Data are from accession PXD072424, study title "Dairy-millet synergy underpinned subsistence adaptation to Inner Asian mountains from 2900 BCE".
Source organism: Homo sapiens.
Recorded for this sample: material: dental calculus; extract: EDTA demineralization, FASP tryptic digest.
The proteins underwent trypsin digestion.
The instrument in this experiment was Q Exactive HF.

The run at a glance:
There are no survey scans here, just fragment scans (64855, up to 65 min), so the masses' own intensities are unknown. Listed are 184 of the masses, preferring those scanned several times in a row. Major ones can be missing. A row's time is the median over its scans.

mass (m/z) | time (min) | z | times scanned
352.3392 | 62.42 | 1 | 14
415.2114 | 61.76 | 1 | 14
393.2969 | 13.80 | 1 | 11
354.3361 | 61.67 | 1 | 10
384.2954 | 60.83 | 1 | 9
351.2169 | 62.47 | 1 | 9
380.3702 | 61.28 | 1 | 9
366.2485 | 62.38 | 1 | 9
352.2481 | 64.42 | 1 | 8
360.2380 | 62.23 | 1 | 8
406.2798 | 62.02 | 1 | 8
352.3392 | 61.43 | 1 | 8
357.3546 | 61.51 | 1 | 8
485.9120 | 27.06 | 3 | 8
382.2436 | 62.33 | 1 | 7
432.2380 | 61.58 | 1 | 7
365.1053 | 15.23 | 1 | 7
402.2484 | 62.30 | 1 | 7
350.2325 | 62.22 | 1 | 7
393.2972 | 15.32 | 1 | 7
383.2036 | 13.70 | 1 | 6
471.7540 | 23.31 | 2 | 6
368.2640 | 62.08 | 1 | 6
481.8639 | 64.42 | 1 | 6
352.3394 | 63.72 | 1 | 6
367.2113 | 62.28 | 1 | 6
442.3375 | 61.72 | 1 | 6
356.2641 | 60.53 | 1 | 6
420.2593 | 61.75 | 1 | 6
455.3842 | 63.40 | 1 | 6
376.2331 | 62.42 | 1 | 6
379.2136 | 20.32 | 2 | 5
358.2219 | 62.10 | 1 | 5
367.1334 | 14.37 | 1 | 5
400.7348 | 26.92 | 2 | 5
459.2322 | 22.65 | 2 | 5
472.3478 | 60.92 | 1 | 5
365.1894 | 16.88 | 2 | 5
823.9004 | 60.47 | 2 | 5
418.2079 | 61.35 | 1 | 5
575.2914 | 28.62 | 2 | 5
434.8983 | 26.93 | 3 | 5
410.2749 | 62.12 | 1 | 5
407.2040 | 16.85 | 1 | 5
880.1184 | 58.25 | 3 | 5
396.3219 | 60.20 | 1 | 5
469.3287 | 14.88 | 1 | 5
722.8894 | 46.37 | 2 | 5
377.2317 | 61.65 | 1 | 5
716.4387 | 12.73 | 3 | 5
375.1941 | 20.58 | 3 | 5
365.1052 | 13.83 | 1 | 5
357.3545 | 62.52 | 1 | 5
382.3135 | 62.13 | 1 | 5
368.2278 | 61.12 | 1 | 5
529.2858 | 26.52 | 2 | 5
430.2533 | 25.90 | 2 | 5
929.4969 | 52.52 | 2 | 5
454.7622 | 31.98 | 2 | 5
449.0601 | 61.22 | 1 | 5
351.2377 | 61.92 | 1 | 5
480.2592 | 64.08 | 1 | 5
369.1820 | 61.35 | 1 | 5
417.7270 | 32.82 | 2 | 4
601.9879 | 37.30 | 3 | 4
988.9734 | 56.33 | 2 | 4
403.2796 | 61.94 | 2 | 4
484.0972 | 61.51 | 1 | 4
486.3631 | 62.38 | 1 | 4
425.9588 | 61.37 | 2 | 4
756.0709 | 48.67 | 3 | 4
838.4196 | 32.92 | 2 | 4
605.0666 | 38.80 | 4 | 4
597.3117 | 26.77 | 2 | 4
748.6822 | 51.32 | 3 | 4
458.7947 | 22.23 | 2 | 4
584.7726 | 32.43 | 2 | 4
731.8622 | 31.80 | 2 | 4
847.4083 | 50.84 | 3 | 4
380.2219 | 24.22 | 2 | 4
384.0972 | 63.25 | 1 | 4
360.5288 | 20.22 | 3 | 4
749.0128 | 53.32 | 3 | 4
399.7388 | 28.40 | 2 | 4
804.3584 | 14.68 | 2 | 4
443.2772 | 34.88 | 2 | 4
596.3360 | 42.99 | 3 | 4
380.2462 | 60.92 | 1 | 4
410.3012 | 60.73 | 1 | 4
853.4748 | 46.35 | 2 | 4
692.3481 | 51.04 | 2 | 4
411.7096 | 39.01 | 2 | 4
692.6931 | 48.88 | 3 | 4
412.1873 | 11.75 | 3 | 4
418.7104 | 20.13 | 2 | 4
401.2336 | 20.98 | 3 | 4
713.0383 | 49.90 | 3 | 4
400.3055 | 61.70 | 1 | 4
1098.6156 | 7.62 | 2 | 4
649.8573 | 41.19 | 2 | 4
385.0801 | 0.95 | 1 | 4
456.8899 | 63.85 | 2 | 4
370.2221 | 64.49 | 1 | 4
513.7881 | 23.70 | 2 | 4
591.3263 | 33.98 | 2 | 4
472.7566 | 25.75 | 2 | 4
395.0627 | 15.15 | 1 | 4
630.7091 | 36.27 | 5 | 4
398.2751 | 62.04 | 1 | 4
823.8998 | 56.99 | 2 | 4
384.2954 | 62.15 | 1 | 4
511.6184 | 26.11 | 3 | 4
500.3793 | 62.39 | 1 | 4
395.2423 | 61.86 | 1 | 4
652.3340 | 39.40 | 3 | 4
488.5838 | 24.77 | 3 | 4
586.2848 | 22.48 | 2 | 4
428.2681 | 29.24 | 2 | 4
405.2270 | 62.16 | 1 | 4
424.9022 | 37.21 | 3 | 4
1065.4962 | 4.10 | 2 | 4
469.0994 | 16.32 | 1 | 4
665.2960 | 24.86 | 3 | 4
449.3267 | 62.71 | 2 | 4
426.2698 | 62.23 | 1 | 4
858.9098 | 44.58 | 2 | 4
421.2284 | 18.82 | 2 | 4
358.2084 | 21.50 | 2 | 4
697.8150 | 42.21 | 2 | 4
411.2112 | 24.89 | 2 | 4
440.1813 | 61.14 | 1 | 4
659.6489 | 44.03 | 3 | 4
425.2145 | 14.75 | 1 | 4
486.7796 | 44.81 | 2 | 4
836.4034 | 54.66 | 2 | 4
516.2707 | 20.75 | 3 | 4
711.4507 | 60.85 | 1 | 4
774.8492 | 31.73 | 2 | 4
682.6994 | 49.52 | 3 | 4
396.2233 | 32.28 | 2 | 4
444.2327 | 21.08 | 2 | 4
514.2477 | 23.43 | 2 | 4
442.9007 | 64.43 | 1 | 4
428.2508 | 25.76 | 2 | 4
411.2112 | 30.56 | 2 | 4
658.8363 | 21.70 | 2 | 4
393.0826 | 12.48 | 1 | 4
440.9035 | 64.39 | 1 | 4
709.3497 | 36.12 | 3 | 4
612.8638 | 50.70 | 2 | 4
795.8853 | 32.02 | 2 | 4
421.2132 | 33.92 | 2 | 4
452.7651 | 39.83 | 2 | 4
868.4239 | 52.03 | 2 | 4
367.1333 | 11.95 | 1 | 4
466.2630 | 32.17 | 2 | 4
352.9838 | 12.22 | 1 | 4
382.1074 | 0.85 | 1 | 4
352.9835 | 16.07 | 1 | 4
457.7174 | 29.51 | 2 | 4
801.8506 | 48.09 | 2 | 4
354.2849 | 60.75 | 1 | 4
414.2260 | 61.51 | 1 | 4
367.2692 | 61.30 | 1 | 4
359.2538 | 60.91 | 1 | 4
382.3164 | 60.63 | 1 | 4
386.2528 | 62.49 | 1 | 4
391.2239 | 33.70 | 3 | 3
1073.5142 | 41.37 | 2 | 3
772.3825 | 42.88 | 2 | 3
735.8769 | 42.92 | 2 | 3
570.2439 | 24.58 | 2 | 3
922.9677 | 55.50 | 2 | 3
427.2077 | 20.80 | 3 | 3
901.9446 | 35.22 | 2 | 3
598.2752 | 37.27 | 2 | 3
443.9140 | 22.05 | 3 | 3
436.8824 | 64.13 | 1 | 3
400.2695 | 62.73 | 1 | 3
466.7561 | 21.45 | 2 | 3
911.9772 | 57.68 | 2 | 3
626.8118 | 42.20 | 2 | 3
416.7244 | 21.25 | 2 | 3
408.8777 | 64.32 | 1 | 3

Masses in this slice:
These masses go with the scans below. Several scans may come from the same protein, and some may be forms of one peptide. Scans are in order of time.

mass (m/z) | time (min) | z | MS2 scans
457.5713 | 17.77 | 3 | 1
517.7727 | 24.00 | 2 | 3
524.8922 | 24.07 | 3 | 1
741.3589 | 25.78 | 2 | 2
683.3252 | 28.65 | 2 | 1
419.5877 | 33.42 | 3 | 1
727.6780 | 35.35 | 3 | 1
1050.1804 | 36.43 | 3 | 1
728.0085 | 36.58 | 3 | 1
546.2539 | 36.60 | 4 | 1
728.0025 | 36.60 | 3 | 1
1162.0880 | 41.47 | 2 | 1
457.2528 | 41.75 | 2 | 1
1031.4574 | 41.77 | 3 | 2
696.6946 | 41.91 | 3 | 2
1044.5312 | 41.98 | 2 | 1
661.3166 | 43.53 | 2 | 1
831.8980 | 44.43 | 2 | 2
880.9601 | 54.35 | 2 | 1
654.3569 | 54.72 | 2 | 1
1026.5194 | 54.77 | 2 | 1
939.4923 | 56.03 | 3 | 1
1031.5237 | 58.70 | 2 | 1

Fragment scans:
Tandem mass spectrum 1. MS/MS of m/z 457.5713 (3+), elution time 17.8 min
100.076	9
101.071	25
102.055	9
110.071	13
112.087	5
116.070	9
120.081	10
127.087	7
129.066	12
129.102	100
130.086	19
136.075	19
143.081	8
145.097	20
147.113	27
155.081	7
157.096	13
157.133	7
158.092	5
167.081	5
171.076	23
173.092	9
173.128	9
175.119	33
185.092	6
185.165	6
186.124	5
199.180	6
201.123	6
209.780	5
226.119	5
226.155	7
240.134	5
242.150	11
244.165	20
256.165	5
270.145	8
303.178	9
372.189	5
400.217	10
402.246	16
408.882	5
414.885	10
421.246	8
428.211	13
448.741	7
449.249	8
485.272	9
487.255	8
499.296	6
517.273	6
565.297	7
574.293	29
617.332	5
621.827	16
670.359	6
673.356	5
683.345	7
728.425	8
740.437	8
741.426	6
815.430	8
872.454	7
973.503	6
Explained peaks: 101.071 is a2, 112.087 is imm R-NH3, 129.066 is b2, 158.092 is y1-NH3, 175.119 is y1, 270.145 is int(P[Oxidation]GV), 303.178 is y3, 400.217 is int(TGP[Oxidation]K), 402.246 is y4, 414.885 is y13+++, 428.211 is int(P[Oxidation]GVTG), 487.255 is y10++, 517.273 is y5, 565.297 is y12++, 574.293 is y6, 621.827 is y13++, 815.430 is y8, 872.454 is y9, 973.503 is y10
Proposed peptides:
#1 GAP[Oxidation]GVTGP[Oxidation]KGDVGAR - likely, 75%
Source protein: Collagen alpha-2(IV) chain (COL4A2, P08572), if the peptide is right

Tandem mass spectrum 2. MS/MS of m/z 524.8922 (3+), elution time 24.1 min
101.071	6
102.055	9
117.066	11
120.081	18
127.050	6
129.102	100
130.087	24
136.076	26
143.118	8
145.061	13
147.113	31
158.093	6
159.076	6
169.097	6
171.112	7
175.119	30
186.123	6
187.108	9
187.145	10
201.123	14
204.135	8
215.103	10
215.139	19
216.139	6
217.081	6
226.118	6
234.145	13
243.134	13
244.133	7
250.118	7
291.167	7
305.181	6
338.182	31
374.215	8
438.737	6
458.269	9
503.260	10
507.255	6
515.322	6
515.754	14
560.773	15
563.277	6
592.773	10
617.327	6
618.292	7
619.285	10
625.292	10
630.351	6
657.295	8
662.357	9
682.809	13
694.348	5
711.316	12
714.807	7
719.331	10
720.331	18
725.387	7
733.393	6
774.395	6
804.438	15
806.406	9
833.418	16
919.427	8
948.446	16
Explained peaks: 102.055 is imm E, 117.066 is a2, 120.081 is imm F, 127.050 is b2-H2O, 145.061 is b2, 158.093 is y1-NH3, 175.119 is y1, 458.269 is y4-CH4SO, 560.773 is y9-CH4SO++, 592.773 is y9++, 619.285 is y5-H2O, 625.292 is y10-CH4SO++, 657.295 is y10++, 682.809 is y11-CH4SO++, 714.807 is y11++
Proposed peptides:
#1 SGN[Deamidated]EDEFRN[Deamidated]M[Oxidation]VTR - likely, 70%
Source protein: Alpha-amylase 1A (AMY1A, P0DUB6) (or a close relative), if the peptide is right

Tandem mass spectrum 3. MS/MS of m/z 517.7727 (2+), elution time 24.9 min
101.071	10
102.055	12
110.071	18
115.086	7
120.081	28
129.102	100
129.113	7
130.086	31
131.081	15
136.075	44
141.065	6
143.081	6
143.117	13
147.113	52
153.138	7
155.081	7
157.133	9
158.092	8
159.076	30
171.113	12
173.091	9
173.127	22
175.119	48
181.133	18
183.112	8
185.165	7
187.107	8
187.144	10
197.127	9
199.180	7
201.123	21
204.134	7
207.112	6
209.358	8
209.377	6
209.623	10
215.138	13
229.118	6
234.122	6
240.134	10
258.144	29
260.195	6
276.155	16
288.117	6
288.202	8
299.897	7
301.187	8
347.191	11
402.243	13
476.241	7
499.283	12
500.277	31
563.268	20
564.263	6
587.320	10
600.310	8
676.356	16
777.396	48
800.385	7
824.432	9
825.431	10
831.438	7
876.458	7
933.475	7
Explained peaks: 102.055 is imm E, 129.102 is y1-H2O, 130.086 is y1-NH3, 131.081 is a2, 141.065 is b2-H2O, 147.113 is y1, 159.076 is b2, 240.134 is b3-H2O, 258.144 is b3, 276.155 is y2, 288.117 is int(SEA), 347.191 is y3, 476.241 is y4, 563.268 is y5, 676.356 is y6, 777.396 is y7, 876.458 is y8
Proposed peptides:
#1 ASVTLSEAEK - near certain, 99%
Source protein: Exosome complex component RRP42 (EXOSC7, Q15024)

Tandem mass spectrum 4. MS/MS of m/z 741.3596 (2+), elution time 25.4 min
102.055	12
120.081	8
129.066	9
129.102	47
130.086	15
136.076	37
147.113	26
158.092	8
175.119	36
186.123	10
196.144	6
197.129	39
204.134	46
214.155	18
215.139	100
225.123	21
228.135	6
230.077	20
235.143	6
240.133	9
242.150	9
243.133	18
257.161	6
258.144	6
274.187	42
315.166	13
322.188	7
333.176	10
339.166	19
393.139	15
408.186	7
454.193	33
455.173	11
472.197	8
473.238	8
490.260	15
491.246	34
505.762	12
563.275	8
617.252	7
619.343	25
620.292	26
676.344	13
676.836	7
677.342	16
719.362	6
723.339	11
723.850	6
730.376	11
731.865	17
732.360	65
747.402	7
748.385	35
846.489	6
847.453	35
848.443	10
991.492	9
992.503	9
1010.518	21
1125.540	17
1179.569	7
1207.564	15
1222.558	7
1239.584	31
Explained peaks: 102.055 is a1, 129.102 is y1-H2O, 130.086 is y1-NH3, 136.076 is imm Y, 147.113 is y1, 186.123 is y2-H2O, 204.134 is y2, 215.139 is a2, 225.123 is b2-H2O, 228.135 is int(IN), 230.077 is int(ND), 240.133 is int(EK-H2O), 243.133 is b2, 258.144 is int(EK), 315.166 is y3-H2O, 333.176 is y3, 339.166 is b3-H2O, 393.139 is int(NDY), 454.193 is b4-H2O, 455.173 is b4-NH3, 472.197 is b4, 473.238 is y5-H2O, 491.246 is y5, 505.762 is y9++, 563.275 is y10++, 617.252 is b5-H2O, 619.343 is y6, 620.292 is y11++, 676.836 is y12++, 730.376 is y7-H2O, 732.360 is parent-H2O++, 748.385 is y7, 847.453 is y8, 992.503 is y9-H2O, 1010.518 is y9, 1125.540 is y10, 1222.558 is y11-NH3, 1239.584 is y11
Proposed peptides:
#1 Q[Deamidated]INDYVEKGTQ[Deamidated]GK - near certain, 99%
Source protein: Alpha-1-antitrypsin (SERPINA1, P01009)

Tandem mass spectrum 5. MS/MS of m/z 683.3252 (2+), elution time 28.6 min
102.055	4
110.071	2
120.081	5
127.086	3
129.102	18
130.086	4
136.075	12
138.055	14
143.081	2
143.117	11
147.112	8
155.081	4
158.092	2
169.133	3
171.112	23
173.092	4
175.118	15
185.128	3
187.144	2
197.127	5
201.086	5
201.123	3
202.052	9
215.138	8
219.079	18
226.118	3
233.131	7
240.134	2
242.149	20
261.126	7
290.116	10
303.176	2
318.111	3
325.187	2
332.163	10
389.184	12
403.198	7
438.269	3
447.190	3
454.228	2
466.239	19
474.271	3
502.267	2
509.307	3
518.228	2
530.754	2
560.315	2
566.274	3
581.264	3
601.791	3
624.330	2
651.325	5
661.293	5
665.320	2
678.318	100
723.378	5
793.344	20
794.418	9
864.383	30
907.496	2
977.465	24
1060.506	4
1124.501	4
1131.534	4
Explained peaks: no assignments
Proposed peptides: no reliable match

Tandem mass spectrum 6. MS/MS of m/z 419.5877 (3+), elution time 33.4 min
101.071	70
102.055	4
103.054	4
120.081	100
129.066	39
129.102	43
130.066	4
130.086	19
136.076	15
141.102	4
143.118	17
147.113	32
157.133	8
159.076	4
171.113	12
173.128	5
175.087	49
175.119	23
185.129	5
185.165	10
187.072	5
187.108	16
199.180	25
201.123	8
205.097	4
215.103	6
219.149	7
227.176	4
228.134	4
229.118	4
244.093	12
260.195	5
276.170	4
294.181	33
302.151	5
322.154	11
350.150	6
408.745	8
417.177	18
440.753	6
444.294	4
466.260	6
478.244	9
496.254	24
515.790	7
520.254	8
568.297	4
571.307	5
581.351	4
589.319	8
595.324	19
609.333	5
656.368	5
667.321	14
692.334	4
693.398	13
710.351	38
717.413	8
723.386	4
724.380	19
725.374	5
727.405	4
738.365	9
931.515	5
Explained peaks: 101.071 is imm Q, 120.081 is imm F, 199.180 is a2, 227.176 is b2, 408.745 is y7++, 466.260 is y8++, 515.790 is y9++, 717.413 is y6, 931.515 is y8
Proposed peptides:
#1 LIVDVIRFQPG - long shot, 25%
#2 AVLRDLTDILK - long shot, 5%
Source protein: Ras GTPase-activating-like protein IQGAP1 (IQGAP1, P46940), if the peptide is right

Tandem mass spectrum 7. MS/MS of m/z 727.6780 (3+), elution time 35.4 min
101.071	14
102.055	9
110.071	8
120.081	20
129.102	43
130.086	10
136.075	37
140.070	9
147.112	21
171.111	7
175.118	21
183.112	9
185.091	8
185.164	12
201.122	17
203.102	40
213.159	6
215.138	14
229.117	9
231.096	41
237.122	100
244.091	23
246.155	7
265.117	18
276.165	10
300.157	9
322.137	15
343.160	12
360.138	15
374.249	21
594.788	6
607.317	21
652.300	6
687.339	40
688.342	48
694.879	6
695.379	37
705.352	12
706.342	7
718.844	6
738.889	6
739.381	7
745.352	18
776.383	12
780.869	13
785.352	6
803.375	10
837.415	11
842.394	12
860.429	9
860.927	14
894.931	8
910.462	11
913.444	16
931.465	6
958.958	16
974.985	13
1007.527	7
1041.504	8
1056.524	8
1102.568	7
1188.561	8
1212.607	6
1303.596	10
Explained peaks: 101.071 is imm Q, 102.055 is imm E, 110.071 is imm H, 120.081 is imm F, 129.102 is y1-H2O, 130.086 is y1-NH3, 136.075 is imm Y, 147.112 is y1, 201.122 is int(DL-CO), 229.117 is int(DL), 237.122 is a2, 244.091 is int(GAD), 265.117 is b2, 300.157 is int(ADL), 322.137 is b3, 374.249 is y3, 594.788 is y10++, 652.300 is y11++, 687.339 is y6-H2O, 705.352 is y6, 745.352 is y13++, 776.383 is y7, 780.869 is y14++, 837.415 is y15++, 894.931 is y16++, 913.444 is y8, 958.958 is y18++, 1041.504 is y9, 1188.561 is y10, 1303.596 is y11
Proposed peptides:
#1 TYGADLASVDFQHASEDARK - near certain, 99%
Source protein: Leukocyte elastase inhibitor (SERPINB1, P30740)

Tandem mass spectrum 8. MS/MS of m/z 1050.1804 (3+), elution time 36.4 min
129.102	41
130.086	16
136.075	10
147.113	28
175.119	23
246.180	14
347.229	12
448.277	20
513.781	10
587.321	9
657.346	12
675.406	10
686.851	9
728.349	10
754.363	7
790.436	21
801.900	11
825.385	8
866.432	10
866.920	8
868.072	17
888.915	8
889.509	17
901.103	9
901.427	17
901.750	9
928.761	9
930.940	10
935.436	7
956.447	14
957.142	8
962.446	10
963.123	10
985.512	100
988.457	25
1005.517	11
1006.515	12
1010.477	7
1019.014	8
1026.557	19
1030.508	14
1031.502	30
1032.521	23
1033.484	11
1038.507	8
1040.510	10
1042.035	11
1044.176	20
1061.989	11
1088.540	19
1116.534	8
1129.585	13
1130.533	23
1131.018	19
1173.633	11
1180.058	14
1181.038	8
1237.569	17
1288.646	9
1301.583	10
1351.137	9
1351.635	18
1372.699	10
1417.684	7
Explained peaks: 129.102 is y1-H2O, 130.086 is y1-NH3, 147.113 is y1, 246.180 is y2, 347.229 is y3, 448.277 is y4, 513.781 is y9++, 587.321 is y10++, 657.346 is b5, 675.406 is y6, 686.851 is b11++, 790.436 is y7, 801.900 is b13++, 866.432 is b14++, 888.915 is y15++, 889.509 is y8, 930.940 is b15++, 988.457 is b16++, 1010.477 is y17++, 1026.557 is y9, 1030.508 is b8, 1044.176 is parent-H2O+++, 1061.989 is b17++, 1129.585 is b9, 1130.533 is b18++, 1173.633 is y10, 1180.058 is b19++, 1237.569 is b20++, 1288.646 is y11, 1301.583 is b21++, 1351.137 is b22++, 1351.635 is b22++ 13C, 1372.699 is b11, 1417.684 is y12
Proposed peptides:
#1 GKWERPFEVKDTEEEDFHVDQVTTVK - near certain, 99%
Source protein: Alpha-1-antitrypsin (SERPINA1, P01009)

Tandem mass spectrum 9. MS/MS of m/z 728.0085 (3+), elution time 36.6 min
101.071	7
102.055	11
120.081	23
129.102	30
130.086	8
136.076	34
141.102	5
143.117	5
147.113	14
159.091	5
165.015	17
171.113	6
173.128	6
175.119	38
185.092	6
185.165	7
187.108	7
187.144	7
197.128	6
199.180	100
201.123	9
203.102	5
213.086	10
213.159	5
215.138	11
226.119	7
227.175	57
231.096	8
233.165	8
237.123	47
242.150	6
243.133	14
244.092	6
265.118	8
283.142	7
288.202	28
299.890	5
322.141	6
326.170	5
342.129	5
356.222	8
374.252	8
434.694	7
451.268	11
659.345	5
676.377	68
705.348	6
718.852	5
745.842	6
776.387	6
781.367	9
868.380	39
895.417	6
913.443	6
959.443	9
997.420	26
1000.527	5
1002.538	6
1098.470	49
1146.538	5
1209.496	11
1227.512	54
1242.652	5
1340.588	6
Compared with scan 7, the neutral mass is about 0.99 Da heavier. Recurring here: that scan's b2, b3, y1, y3, y6, y7 and y8. Shifted by that mass, divided by the ion's charge: that scan's y13++ to 745.842, y14++ to 781.367, y16++ to 895.417, y18++ to 959.443.
Explained peaks: 102.055 is imm E, 120.081 is imm F, 129.102 is y1-H2O, 130.086 is y1-NH3, 136.076 is imm Y, 147.113 is y1, 237.123 is a2, 244.092 is int(GAD), 265.118 is b2, 322.141 is b3, 374.252 is y3, 705.348 is y6, 745.842 is y13++, 776.387 is y7, 781.367 is y14++, 895.417 is y16++, 913.443 is y8, 959.443 is y18++
Proposed peptides:
#1 TYGADLASVDFQ[Deamidated]HASEDARK - very likely, 90%
Source protein: Leukocyte elastase inhibitor (SERPINB1, P30740)

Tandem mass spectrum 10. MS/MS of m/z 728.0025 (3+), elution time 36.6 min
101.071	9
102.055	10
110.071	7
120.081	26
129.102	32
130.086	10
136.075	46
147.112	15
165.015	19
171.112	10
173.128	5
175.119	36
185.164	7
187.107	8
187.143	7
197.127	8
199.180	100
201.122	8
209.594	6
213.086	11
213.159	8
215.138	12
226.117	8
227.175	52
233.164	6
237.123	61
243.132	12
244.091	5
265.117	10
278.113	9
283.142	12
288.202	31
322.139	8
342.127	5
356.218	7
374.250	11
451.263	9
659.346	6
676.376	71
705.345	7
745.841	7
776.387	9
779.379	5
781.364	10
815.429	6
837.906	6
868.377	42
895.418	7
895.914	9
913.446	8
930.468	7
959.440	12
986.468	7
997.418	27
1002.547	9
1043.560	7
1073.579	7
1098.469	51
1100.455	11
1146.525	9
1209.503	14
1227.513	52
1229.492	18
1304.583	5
The same precursor as scan 9 and at about the same time. The peaks in common include scan 9's y3, y6, y7, y8, y13++, y14++, y16++ and y18++.
Explained peaks: 102.055 is imm E, 110.071 is imm H, 120.081 is imm F, 129.102 is y1-H2O, 130.086 is y1-NH3, 136.075 is imm Y, 147.112 is y1, 237.123 is a2, 244.091 is int(GAD), 265.117 is b2, 322.139 is b3, 374.250 is y3, 705.345 is y6, 745.841 is y13++, 776.387 is y7, 781.364 is y14++, 837.906 is y15++, 895.418 is y16++, 895.914 is y16++ 13C, 913.446 is y8, 959.440 is y18++, 1304.583 is y11
Proposed peptides:
#1 TYGADLASVDFQ[Deamidated]HASEDARK - very likely, 95%
Source protein: Leukocyte elastase inhibitor (SERPINB1, P30740)

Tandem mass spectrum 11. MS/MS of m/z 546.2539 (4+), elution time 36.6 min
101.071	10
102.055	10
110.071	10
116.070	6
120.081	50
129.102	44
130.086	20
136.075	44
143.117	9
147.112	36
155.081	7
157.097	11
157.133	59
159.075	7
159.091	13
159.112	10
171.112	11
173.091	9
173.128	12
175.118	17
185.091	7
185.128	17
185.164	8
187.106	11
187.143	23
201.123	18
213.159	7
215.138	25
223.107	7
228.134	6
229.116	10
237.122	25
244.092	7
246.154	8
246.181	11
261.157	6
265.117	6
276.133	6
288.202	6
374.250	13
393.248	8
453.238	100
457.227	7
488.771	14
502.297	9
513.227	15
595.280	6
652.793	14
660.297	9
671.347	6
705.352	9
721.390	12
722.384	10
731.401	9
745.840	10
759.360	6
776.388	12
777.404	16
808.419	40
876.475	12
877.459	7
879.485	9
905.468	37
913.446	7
Same neutral mass as scan 10, in a different charge state and at about the same time. Recurring here: scan 10's b2, y1, y3, y6, y7, y8 and y13++.
Explained peaks: 102.055 is imm E, 110.071 is imm H, 120.081 is imm F, 129.102 is y1-H2O, 130.086 is y1-NH3, 136.075 is imm Y, 147.112 is y1, 237.122 is a2, 244.092 is int(GAD), 265.117 is b2, 374.250 is y3, 457.227 is y8++, 595.280 is y10++, 652.793 is y11++, 705.352 is y6, 745.840 is y13++, 759.360 is y7-NH3, 776.388 is y7, 913.446 is y8
Proposed peptides:
#1 TYGADLASVDFQ[Deamidated]HASEDARK - very likely, 85%
Source protein: Leukocyte elastase inhibitor (SERPINB1, P30740)

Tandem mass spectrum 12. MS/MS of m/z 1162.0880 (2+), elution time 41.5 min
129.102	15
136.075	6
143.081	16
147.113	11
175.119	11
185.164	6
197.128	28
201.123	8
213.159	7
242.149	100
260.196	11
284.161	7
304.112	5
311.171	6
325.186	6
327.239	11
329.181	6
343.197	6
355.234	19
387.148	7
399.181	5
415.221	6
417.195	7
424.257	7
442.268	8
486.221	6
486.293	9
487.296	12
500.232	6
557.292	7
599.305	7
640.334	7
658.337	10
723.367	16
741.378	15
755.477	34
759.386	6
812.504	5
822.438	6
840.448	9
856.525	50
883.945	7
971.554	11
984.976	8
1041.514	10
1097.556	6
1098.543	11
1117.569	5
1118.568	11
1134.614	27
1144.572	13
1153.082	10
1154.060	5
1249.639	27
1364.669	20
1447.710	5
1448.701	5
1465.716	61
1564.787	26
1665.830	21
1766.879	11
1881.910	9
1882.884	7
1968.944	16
Explained peaks: 175.119 is y1, 201.123 is int(LS), 242.149 is b3, 311.171 is int(KEA-H2O), 327.239 is a4, 329.181 is int(KEA), 355.234 is b4, 557.292 is b6, 640.334 is b7-H2O, 658.337 is b7, 723.367 is b14++, 840.448 is b9-H2O, 883.945 is y15++, 984.976 is y17++, 1041.514 is y18++, 1117.569 is y9-H2O, 1118.568 is y9-NH3, 1153.082 is parent-H2O++, 1447.710 is y12-H2O, 1448.701 is y12-NH3, 1465.716 is y12, 1665.830 is y14, 1766.879 is y15, 1968.944 is y17
Proposed peptides:
#1 LGAIN[Deamidated]STLSNQ[Deamidated]SKEAFIDWAR - toss-up, 40%
#2 LGAIN[Deamidated]STLSN[Deamidated]QSKEAFIDWAR - long shot, 20%
#3 LGAISN[Deamidated]TLSN[Deamidated]QSKEAFIDWAR - long shot, 15%
Source protein: ERO1-like protein beta (ERO1B, Q86YB8), if the peptide is right

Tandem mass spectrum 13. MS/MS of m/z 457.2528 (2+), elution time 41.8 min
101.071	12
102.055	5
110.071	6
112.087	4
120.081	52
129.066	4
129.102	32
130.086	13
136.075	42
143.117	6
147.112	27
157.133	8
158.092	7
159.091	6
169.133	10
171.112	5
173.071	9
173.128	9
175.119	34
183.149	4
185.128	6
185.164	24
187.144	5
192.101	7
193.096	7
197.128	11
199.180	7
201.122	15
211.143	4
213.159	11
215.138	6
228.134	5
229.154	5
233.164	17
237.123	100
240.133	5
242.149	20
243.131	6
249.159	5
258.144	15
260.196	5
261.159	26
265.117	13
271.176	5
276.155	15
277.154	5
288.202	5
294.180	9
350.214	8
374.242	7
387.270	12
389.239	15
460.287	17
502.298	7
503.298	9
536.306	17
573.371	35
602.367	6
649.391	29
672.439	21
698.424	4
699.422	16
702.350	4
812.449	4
Explained peaks: 120.081 is imm F, 129.102 is y1-H2O, 130.086 is y1-NH3, 136.075 is imm Y, 147.112 is y1, 237.123 is a2, 258.144 is y2-H2O, 265.117 is b2, 276.155 is y2, 374.242 is int(LFL), 389.239 is y3, 536.306 is y4, 649.391 is y5, 812.449 is y6
Proposed peptides:
#1 TYLFLQ[Deamidated]K - near certain, 99%
Source protein: Serpin B13 (SERPINB13, Q9UIV8)

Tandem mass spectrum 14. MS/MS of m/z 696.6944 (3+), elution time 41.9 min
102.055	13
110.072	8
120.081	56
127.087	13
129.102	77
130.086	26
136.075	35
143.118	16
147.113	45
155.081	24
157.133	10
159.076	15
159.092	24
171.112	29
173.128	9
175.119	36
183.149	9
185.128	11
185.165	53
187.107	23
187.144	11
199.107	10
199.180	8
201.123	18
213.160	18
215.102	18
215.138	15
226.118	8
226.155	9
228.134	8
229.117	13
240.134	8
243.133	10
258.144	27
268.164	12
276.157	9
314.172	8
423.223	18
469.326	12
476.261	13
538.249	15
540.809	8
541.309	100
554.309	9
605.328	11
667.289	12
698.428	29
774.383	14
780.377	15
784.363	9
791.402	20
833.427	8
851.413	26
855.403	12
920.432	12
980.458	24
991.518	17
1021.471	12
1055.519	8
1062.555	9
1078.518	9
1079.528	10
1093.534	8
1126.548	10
Explained peaks: 102.055 is imm E, 120.081 is imm F, 129.102 is y1-H2O, 130.086 is y1-NH3, 147.113 is y1, 185.165 is a2, 213.160 is b2, 258.144 is y2-H2O, 276.157 is y2, 314.172 is int(LEA), 423.223 is y3, 538.249 is y4, 541.309 is b5, 667.289 is y5, 774.383 is y13++, 780.377 is y6, 833.427 is b15++, 851.413 is y7, 980.458 is y8, 1093.534 is y9
Proposed peptides:
#1 LVGRDPKN[Deamidated]NLEALEDFEK - toss-up, 55%
#2 LVGRDPKNN[Deamidated]LEALEDFEK - toss-up, 40%
Source protein: Lipocalin-1 (LCN1, P31025)

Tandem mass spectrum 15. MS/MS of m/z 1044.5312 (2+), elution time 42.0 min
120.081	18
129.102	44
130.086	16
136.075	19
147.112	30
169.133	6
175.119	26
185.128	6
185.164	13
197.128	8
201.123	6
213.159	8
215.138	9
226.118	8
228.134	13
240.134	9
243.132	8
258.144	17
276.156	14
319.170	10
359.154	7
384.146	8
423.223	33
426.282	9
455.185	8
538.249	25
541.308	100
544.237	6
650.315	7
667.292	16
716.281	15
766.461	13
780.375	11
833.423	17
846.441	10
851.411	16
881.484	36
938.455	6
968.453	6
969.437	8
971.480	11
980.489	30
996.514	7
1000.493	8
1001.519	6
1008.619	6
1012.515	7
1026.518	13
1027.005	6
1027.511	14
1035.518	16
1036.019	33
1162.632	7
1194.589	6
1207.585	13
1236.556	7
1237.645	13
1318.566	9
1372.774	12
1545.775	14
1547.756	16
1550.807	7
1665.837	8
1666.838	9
Explained peaks: 120.081 is imm F, 129.102 is y1-H2O, 130.086 is y1-NH3, 147.112 is y1, 185.128 is int(AL), 185.164 is a2, 213.159 is b2, 215.138 is int(LE-CO), 228.134 is int(NL), 243.132 is int(LE), 258.144 is y2-H2O, 276.156 is y2, 423.223 is y3, 426.282 is b4, 538.249 is y4, 541.308 is b5, 667.292 is y5, 766.461 is b7, 780.375 is y6, 833.423 is b15++, 851.411 is y7, 881.484 is b8, 938.455 is y16++, 971.480 is b17++, 1035.518 is parent-H2O++, 1036.019 is parent-NH3++, 1207.585 is y10, 1237.645 is b11, 1547.756 is y13, 1550.807 is b14, 1665.837 is b15, 1666.838 is b15 13C
Proposed peptides:
#1 LVGRDPKN[Deamidated]NLEALEDFEK - near certain, 99%
Source protein: Lipocalin-1 (LCN1, P31025)

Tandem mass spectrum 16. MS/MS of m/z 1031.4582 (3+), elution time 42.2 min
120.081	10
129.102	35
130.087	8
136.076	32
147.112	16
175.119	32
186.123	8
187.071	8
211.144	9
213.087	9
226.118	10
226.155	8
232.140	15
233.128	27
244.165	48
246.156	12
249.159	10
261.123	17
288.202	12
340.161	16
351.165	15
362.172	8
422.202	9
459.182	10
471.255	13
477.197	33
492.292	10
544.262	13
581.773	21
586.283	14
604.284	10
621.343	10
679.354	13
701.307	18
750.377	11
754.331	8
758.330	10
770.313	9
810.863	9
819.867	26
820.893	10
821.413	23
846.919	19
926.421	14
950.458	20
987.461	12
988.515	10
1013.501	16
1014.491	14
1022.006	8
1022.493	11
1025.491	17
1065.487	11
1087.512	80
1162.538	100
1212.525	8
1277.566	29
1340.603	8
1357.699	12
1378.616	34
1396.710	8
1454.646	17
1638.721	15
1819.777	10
Explained peaks: no assignments
Proposed peptides: unidentified

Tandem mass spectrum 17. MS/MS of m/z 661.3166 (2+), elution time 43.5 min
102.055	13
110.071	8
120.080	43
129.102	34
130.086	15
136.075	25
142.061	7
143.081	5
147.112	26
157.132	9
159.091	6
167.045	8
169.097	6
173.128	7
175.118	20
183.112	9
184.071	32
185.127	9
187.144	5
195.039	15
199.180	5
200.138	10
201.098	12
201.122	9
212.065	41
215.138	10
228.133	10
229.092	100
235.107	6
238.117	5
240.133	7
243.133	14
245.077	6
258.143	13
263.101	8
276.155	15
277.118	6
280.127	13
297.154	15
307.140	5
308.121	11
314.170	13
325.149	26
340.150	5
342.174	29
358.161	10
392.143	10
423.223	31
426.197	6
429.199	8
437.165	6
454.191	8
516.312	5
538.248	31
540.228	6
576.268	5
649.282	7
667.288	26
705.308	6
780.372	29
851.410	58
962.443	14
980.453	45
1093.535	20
Relative to scan 15, this peptide measures about 766.43 Da lighter. The peaks in common include scan 15's y1, y2, y3, y4, y5, y6 and y7.
Explained peaks: 102.055 is imm E, 120.080 is imm F, 129.102 is y1-H2O, 130.086 is y1-NH3, 147.112 is y1, 157.132 is int(AL-CO), 185.127 is int(AL), 200.138 is int(NL-CO), 201.098 is a2, 212.065 is b2-NH3, 215.138 is int(LE-CO), 228.133 is int(NL), 229.092 is b2, 235.107 is int(DF-CO), 243.133 is int(LE), 245.077 is int(ED), 258.143 is y2-H2O, 263.101 is int(DF), 276.155 is y2, 277.118 is int(FE), 314.170 is int(LEA), 325.149 is b3-NH3, 340.150 is int(LED-H2O), 342.174 is b3, 358.161 is int(LED), 392.143 is int(EDF), 423.223 is y3, 429.199 is int(ALED), 454.191 is b4-NH3, 538.248 is y4, 649.282 is y5-H2O, 667.288 is y5, 780.372 is y6, 851.410 is y7, 962.443 is y8-H2O, 980.453 is y8, 1093.535 is y9
Proposed peptides:
#1 NNLEALEDFEK - near certain, 99%
Source protein: Lipocalin-1 (LCN1, P31025) (or a close relative)

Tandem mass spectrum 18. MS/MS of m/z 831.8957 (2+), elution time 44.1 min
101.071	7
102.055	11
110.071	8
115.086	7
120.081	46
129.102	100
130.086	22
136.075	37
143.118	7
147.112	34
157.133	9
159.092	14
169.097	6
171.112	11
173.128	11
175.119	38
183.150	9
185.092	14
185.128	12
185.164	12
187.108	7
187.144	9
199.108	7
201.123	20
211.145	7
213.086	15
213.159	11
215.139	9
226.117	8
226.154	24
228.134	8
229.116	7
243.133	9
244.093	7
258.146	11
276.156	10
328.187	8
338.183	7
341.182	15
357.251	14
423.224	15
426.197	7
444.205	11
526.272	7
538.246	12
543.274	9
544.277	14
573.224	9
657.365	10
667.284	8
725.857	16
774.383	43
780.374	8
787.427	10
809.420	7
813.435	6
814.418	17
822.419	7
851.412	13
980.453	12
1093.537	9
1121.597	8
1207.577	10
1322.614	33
Relative to scan 15, this peptide measures about 425.27 Da lighter. Recurring here: scan 15's y1, y2, y3, y4, y5, y6, y7 and y10. Shifted by that mass: that scan's b7 to 341.182 (b3 here).
Explained peaks: 102.055 is imm E, 120.081 is imm F, 129.102 is y1-H2O, 130.086 is y1-NH3, 147.112 is y1, 185.092 is a2, 213.086 is b2, 258.146 is y2-H2O, 276.156 is y2, 341.182 is b3, 423.224 is y3, 538.246 is y4, 667.284 is y5, 725.857 is y12++, 774.383 is y13++, 780.374 is y6, 851.412 is y7, 980.453 is y8, 1093.537 is y9, 1207.577 is y10, 1322.614 is y11
Proposed peptides:
#1 DPKN[Deamidated]NLEALEDFEK - very likely, 90%
#2 DPKNN[Deamidated]LEALEDFEK - long shot, 5%
Source protein: Lipocalin-1 (LCN1, P31025)

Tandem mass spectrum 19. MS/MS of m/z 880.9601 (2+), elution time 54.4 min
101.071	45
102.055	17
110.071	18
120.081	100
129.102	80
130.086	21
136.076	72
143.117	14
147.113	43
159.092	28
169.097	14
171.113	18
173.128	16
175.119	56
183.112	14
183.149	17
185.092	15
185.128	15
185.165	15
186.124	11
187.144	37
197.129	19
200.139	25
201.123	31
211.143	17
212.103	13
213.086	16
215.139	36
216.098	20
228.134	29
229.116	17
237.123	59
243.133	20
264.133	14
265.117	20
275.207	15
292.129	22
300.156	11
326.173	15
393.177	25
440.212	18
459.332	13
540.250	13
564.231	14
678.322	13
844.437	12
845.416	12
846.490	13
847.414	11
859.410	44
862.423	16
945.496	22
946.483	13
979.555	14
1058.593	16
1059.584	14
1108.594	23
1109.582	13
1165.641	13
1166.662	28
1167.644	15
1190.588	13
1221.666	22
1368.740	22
Explained peaks: 101.071 is imm Q, 102.055 is imm E, 120.081 is imm F, 129.102 is y1-H2O, 130.086 is y1-NH3, 136.076 is imm Y, 147.113 is y1, 237.123 is a2, 265.117 is b2, 275.207 is y2, 300.156 is int(LDA), 393.177 is b3, 459.332 is y4, 540.250 is b4, 979.555 is y8, 1108.594 is y9, 1221.666 is y10, 1368.740 is y11
Proposed peptides:
#1 TYQFLQ[Deamidated]EYLDAIKK - near certain, 99%
Source protein: Serpin B4 (SERPINB4, P48594)

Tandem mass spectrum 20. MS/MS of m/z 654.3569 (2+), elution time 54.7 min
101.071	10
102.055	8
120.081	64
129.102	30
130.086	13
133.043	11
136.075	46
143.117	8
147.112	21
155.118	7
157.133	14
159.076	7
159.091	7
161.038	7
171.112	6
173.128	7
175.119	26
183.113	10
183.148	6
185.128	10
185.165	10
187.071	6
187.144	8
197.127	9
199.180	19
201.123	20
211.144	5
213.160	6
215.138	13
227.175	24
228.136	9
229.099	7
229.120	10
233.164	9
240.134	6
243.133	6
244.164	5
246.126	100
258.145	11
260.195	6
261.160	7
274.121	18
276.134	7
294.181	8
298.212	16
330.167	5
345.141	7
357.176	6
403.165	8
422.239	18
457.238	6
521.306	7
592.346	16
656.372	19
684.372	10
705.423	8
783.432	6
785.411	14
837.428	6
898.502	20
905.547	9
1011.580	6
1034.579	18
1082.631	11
Explained peaks: 101.071 is imm Q, 102.055 is imm E, 120.081 is imm F, 129.102 is y1-H2O, 130.086 is y1-NH3, 133.043 is a1, 147.112 is y1, 246.126 is a2, 258.145 is y2-NH3, 274.121 is b2, 298.212 is int(LIA), 330.167 is int(IES), 403.165 is b3, 422.239 is y3, 521.306 is y4, 592.346 is y5, 705.423 is y6, 905.547 is y8, 1034.579 is y9
Proposed peptides:
#1 C[Carbamidomethyl]IESLIAVFQK - near certain, 99%
Source protein: Protein S100-A11 (S100A11, P31949)

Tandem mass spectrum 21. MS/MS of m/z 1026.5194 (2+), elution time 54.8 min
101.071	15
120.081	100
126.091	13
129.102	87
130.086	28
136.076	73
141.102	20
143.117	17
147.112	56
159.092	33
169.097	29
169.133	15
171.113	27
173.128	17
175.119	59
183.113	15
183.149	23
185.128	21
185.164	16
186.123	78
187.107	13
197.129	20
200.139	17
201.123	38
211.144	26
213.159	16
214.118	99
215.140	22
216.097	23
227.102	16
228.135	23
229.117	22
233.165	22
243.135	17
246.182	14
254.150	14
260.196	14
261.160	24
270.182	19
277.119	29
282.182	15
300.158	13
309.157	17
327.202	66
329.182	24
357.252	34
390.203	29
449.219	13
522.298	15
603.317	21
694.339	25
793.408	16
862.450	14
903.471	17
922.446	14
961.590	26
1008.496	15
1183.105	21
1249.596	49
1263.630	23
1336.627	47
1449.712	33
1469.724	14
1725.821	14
Explained peaks: 120.081 is imm F, 129.102 is y1-H2O, 130.086 is y1-NH3, 147.112 is y1, 186.123 is a2, 214.118 is b2, 246.182 is y2, 327.202 is b3, 390.203 is int(IFE), 603.317 is b5, 694.339 is y6, 793.408 is y7, 922.446 is y8, 1249.596 is y11, 1336.627 is y12, 1449.712 is y13, 1725.821 is y15
Proposed peptides:
#1 NVIFEISPTEEVGDFEVK - very likely, 90%
Source protein: Ras GTPase-activating-like protein IQGAP1 (IQGAP1, P46940)

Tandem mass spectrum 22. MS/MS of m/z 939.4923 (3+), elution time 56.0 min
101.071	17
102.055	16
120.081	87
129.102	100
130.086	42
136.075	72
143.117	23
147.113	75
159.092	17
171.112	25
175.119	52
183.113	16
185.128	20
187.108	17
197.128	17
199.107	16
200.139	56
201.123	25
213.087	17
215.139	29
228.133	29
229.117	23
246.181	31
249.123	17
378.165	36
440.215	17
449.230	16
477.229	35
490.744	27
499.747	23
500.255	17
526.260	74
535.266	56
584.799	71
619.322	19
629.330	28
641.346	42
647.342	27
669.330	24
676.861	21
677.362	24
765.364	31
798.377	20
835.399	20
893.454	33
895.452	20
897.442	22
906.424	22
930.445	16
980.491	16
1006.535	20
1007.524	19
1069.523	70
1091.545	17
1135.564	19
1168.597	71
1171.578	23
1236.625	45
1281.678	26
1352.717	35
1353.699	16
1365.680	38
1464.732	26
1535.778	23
Explained peaks: 102.055 is imm E, 129.102 is y1-H2O, 130.086 is y1-NH3, 143.117 is int(AV-CO), 147.113 is y1, 171.112 is int(AV), 183.113 is int(VT-H2O), 185.128 is int(LA), 187.108 is b2, 201.123 is int(VT), 229.117 is int(EV), 246.181 is y2, 440.215 is b8-H2O++, 449.230 is b8++, 490.744 is b9-H2O++, 499.747 is b9++, 526.260 is b10-H2O++, 535.266 is b10++, 584.799 is b11++, 641.346 is b12++, 669.330 is b6, 676.861 is b13++, 677.362 is b13++ 13C, 765.364 is y6, 798.377 is b7, 893.454 is y7, 897.442 is b8, 980.491 is b9-H2O, 1006.535 is y8, 1069.523 is b10, 1168.597 is b11, 1236.625 is y10, 1281.678 is b12, 1352.717 is b13, 1365.680 is y11, 1464.732 is y12, 1535.778 is y13
Proposed peptides:
#1 SVRPNDEVTAVLAVQ[Deamidated]TELKEC[Carbamidomethyl]MVVK - near certain, 98%
Source protein: Prolactin-inducible protein (PIP, P12273)

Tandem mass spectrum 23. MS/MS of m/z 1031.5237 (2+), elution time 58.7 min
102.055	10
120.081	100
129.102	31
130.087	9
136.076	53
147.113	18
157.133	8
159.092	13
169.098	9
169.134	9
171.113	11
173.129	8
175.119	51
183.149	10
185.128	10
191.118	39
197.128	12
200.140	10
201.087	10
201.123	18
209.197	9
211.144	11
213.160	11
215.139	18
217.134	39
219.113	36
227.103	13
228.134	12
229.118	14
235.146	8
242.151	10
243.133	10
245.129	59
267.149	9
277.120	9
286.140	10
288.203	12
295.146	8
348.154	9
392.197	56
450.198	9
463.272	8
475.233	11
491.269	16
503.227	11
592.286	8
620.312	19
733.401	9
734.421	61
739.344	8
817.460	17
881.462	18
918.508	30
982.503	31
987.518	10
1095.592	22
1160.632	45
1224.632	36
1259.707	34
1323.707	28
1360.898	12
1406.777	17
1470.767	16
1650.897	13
Explained peaks: 102.055 is imm E, 120.081 is imm F, 136.076 is imm Y, 175.119 is y1, 191.118 is a2, 197.128 is int(LT-H2O), 201.123 is int(VE-CO), 213.160 is int(VI), 215.139 is int(LT), 217.134 is int(PF-CO), 219.113 is b2, 227.103 is int(Q[Deamidated]P), 229.118 is int(VE), 243.133 is int(EL), 245.129 is int(PF), 267.149 is int(FF-CO), 277.120 is int(FQ[Deamidated]), 288.203 is y2, 295.146 is int(FF), 348.154 is b3, 392.197 is int(PFF), 491.269 is int(PFFV), 620.312 is int(PFFVE), 734.421 is y6, 739.344 is b6, 817.460 is y7-CH4SO, 881.462 is y7, 918.508 is y8-CH4SO, 982.503 is y8, 1095.592 is y9, 1160.632 is y10-CH4SO, 1224.632 is y10, 1259.707 is y11-CH4SO, 1323.707 is y11, 1406.777 is y12-CH4SO, 1470.767 is y12, 1650.897 is y14-CH4SO
Proposed peptides:
#1 AFQ[Deamidated]PFFVELTM[Oxidation]PYSVIR - near certain, 99%
Source protein: Alpha-2-macroglobulin (A2M, P01023) (or a close relative)

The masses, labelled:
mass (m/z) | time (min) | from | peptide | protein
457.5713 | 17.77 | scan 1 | GAP[Oxidation]GVTGP[Oxidation]KGDVGAR (uncertain) | COL4A2, if the peptide is right
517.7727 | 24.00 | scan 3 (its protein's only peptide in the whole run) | ASVTLSEAEK | EXOSC7 (rests on one peptide)
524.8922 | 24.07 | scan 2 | SGN[Deamidated]EDEFRN[Deamidated]M[Oxidation]VTR (uncertain) | AMY1A (or a close relative), if the peptide is right
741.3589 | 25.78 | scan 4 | Q[Deamidated]INDYVEKGTQ[Deamidated]GK | SERPINA1
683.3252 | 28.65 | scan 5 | unknown | -
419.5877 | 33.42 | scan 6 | LIVDVIRFQPG (only a guess) | IQGAP1, if the peptide is right
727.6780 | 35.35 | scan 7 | TYGADLASVDFQHASEDARK | SERPINB1
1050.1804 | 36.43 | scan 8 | GKWERPFEVKDTEEEDFHVDQVTTVK | SERPINA1
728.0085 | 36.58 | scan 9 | TYGADLASVDFQ[Deamidated]HASEDARK | SERPINB1
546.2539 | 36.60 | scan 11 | TYGADLASVDFQ[Deamidated]HASEDARK | SERPINB1
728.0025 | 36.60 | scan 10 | TYGADLASVDFQ[Deamidated]HASEDARK | SERPINB1
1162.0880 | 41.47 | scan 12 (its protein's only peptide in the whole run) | LGAIN[Deamidated]STLSNQ[Deamidated]SKEAFIDWAR (only a guess) | ERO1B, if the peptide is right (rests on one peptide)
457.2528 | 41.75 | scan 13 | TYLFLQ[Deamidated]K | SERPINB13
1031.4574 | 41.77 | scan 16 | unknown | -
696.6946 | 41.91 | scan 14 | LVGRDPKN[Deamidated]NLEALEDFEK (site uncertain) | LCN1
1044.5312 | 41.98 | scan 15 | LVGRDPKN[Deamidated]NLEALEDFEK | LCN1
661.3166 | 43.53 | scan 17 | NNLEALEDFEK | LCN1 (or a close relative)
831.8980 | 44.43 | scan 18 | DPKN[Deamidated]NLEALEDFEK (site uncertain) | LCN1
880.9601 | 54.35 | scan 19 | TYQFLQ[Deamidated]EYLDAIKK | SERPINB4
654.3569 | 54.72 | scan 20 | C[Carbamidomethyl]IESLIAVFQK | S100A11
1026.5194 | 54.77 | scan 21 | NVIFEISPTEEVGDFEVK | IQGAP1
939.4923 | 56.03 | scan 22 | SVRPNDEVTAVLAVQ[Deamidated]TELKEC[Carbamidomethyl]MVVK | PIP
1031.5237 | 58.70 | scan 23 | AFQ[Deamidated]PFFVELTM[Oxidation]PYSVIR | A2M (or a close relative)

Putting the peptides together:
- Scans 4 and 8: 2 peptides of Alpha-1-antitrypsin (SERPINA1, P01009). These scans cover residues 180-192 and 216-241 of its 418 residues.
- Scans 14, 15, 17 and 18: 3 peptides of Lipocalin-1 (LCN1, P31025). These scans cover residues 133-150 of its 176 residues. 1 of the peptides could also come from a close relative.